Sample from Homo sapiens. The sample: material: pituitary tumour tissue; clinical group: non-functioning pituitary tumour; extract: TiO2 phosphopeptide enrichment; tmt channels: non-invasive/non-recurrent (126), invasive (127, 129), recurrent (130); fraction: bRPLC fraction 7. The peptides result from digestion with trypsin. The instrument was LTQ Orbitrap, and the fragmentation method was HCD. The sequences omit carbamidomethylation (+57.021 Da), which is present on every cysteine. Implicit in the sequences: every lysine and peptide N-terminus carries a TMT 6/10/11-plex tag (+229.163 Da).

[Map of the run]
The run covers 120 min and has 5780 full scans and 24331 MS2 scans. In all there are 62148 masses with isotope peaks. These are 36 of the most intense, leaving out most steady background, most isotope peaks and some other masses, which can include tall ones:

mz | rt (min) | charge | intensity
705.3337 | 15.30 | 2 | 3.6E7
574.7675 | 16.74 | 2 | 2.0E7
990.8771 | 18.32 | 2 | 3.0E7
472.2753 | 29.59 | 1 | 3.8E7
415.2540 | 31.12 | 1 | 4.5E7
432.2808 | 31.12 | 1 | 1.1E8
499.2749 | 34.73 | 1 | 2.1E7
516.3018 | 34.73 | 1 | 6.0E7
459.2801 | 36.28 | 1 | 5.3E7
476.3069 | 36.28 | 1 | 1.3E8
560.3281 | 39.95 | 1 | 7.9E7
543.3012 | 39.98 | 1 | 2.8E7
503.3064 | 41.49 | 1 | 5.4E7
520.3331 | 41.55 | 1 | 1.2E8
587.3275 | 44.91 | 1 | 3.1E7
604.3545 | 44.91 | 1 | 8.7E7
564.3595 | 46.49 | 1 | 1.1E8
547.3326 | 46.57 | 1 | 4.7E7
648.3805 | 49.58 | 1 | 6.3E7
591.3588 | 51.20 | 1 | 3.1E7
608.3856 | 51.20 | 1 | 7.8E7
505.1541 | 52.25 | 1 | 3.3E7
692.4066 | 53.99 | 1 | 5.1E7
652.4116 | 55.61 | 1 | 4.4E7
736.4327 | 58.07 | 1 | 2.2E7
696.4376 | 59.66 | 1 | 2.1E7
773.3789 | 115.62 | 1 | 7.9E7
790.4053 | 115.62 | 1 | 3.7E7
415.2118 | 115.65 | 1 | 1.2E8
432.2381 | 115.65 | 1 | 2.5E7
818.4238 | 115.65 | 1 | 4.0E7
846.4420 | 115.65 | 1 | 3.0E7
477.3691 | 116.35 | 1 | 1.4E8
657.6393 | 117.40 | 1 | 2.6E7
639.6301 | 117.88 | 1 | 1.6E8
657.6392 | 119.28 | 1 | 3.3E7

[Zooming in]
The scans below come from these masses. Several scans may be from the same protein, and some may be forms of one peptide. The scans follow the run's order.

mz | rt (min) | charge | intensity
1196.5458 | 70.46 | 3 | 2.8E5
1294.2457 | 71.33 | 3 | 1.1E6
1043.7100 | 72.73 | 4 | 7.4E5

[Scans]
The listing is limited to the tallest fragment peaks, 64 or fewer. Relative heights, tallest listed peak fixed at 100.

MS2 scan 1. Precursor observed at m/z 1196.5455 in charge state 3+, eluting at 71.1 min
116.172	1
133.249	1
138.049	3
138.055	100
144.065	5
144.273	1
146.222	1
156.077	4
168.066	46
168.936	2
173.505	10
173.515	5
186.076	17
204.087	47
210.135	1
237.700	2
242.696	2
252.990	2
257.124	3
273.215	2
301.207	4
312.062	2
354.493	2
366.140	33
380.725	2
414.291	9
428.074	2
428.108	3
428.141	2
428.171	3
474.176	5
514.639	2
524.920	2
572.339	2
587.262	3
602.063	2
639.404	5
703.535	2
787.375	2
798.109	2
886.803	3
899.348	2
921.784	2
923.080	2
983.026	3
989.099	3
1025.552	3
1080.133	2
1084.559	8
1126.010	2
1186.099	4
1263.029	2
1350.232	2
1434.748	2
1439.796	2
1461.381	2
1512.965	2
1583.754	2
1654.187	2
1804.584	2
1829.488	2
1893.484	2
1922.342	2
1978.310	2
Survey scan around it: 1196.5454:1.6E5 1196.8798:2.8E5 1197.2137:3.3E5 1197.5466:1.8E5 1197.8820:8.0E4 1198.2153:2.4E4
Peak annotations:
156.077: y1+ +H
257.124: y2+ +T
474.176: y4+ +GC
587.262: y5+ +L
787.375: y7+ +SL
301.207: b1+ +A
414.291: b2+ +L
639.404: b4+ +PQ
273.215: a1+
138.055: HexNAc fragment
144.065: HexNAc fragment
168.066: HexNAc-2H2O
186.076: HexNAc-H2O
204.087: HexNAc
366.140: HexHexNAc
983.026: Y0++
1084.559: Y1++
1186.099: Y2++
Sequence: ALPQPQN[Glycan:HexNAc4Hex5]VTSLLGCTH
Confidence: 90%
Protein: Hemopexin (HPX, P02790)

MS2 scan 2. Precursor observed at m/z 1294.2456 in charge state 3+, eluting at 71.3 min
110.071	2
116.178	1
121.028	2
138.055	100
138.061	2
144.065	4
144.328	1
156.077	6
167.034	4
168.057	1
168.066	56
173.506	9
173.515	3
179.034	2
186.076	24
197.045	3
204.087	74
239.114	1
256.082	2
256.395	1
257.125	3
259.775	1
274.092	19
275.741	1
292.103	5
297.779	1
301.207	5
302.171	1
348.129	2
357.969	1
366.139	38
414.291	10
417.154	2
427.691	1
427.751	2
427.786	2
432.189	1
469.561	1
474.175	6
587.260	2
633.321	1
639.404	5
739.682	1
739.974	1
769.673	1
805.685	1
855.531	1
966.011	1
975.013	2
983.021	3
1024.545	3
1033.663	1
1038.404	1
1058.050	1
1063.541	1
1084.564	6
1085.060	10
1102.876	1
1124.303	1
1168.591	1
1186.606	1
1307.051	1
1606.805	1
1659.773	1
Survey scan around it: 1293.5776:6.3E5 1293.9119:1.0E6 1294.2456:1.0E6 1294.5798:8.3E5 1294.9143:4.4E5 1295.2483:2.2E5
Peak annotations:
156.077: y1+ +H
257.125: y2+ +T
417.154: y3+ +C
474.175: y4+ +G
587.260: y5+ +L
301.207: b1+ +A
414.291: b2+ +L
639.404: b4+ +PQ
239.114: y2-H2O+
138.055: HexNAc fragment
144.065: HexNAc fragment
168.066: HexNAc-2H2O
186.076: HexNAc-H2O
204.087: HexNAc
274.092: NeuAc-H2O
292.103: NeuAc
366.139: HexHexNAc
983.021: Y0++
1084.564: Y1++
302.171: TSL internal
432.189: LGCT internal
110.071: immonium H
1085.060: Y1++ M+1
Sequence: ALPQPQN[Glycan:HexNAc4Hex5NeuAc1]VTSLLGCTH via the M+2 peak
Confidence: 90%
Protein: Hemopexin (HPX, P02790)

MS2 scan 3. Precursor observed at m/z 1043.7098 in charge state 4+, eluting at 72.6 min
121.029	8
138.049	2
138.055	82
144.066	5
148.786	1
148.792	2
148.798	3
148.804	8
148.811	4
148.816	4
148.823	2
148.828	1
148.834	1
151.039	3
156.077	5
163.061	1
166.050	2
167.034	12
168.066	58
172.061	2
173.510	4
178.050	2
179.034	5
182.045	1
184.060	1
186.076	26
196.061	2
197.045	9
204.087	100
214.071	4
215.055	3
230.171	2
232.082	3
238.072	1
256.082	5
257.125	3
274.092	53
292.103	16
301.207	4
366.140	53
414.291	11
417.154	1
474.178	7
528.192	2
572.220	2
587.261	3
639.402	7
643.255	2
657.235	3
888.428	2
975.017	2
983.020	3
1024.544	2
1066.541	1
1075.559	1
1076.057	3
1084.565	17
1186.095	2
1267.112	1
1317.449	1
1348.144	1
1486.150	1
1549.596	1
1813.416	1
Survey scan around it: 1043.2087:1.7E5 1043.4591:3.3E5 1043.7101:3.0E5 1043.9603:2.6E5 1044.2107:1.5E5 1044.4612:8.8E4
Peak annotations:
156.077: y1+ +H
257.125: y2+ +T
417.154: y3+ +C
474.178: y4+ +G
587.261: y5+ +L
888.428: y8+ +TSL
301.207: b1+ +A
414.291: b2+ +L
639.402: b4+ +PQ
138.055: HexNAc fragment
144.066: HexNAc fragment
168.066: HexNAc-2H2O
186.076: HexNAc-H2O
204.087: HexNAc
274.092: NeuAc-H2O
292.103: NeuAc
366.140: HexHexNAc
528.192: Hex2HexNAc
657.235: HexHexNAcNeuAc
983.020: Y0++
1084.565: Y1++
1186.095: Y2++
230.171: intact tag
Sequence: ALPQPQN[Glycan:HexNAc4Hex5NeuAc2]VTSLLGCTH via the M+2 peak
Confidence: 90%
Protein: Hemopexin (HPX, P02790)

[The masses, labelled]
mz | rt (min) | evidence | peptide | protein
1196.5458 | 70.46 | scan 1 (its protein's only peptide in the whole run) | ALPQPQN[Glycan:HexNAc4Hex5]VTSLLGCTH | HPX (rests on one peptide)
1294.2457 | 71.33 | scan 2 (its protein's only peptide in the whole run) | ALPQPQN[Glycan:HexNAc4Hex5NeuAc1]VTSLLGCTH via the M+2 peak | HPX (rests on one peptide)
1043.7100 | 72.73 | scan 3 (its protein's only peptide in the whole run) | ALPQPQN[Glycan:HexNAc4Hex5NeuAc2]VTSLLGCTH via the M+2 peak | HPX (rests on one peptide)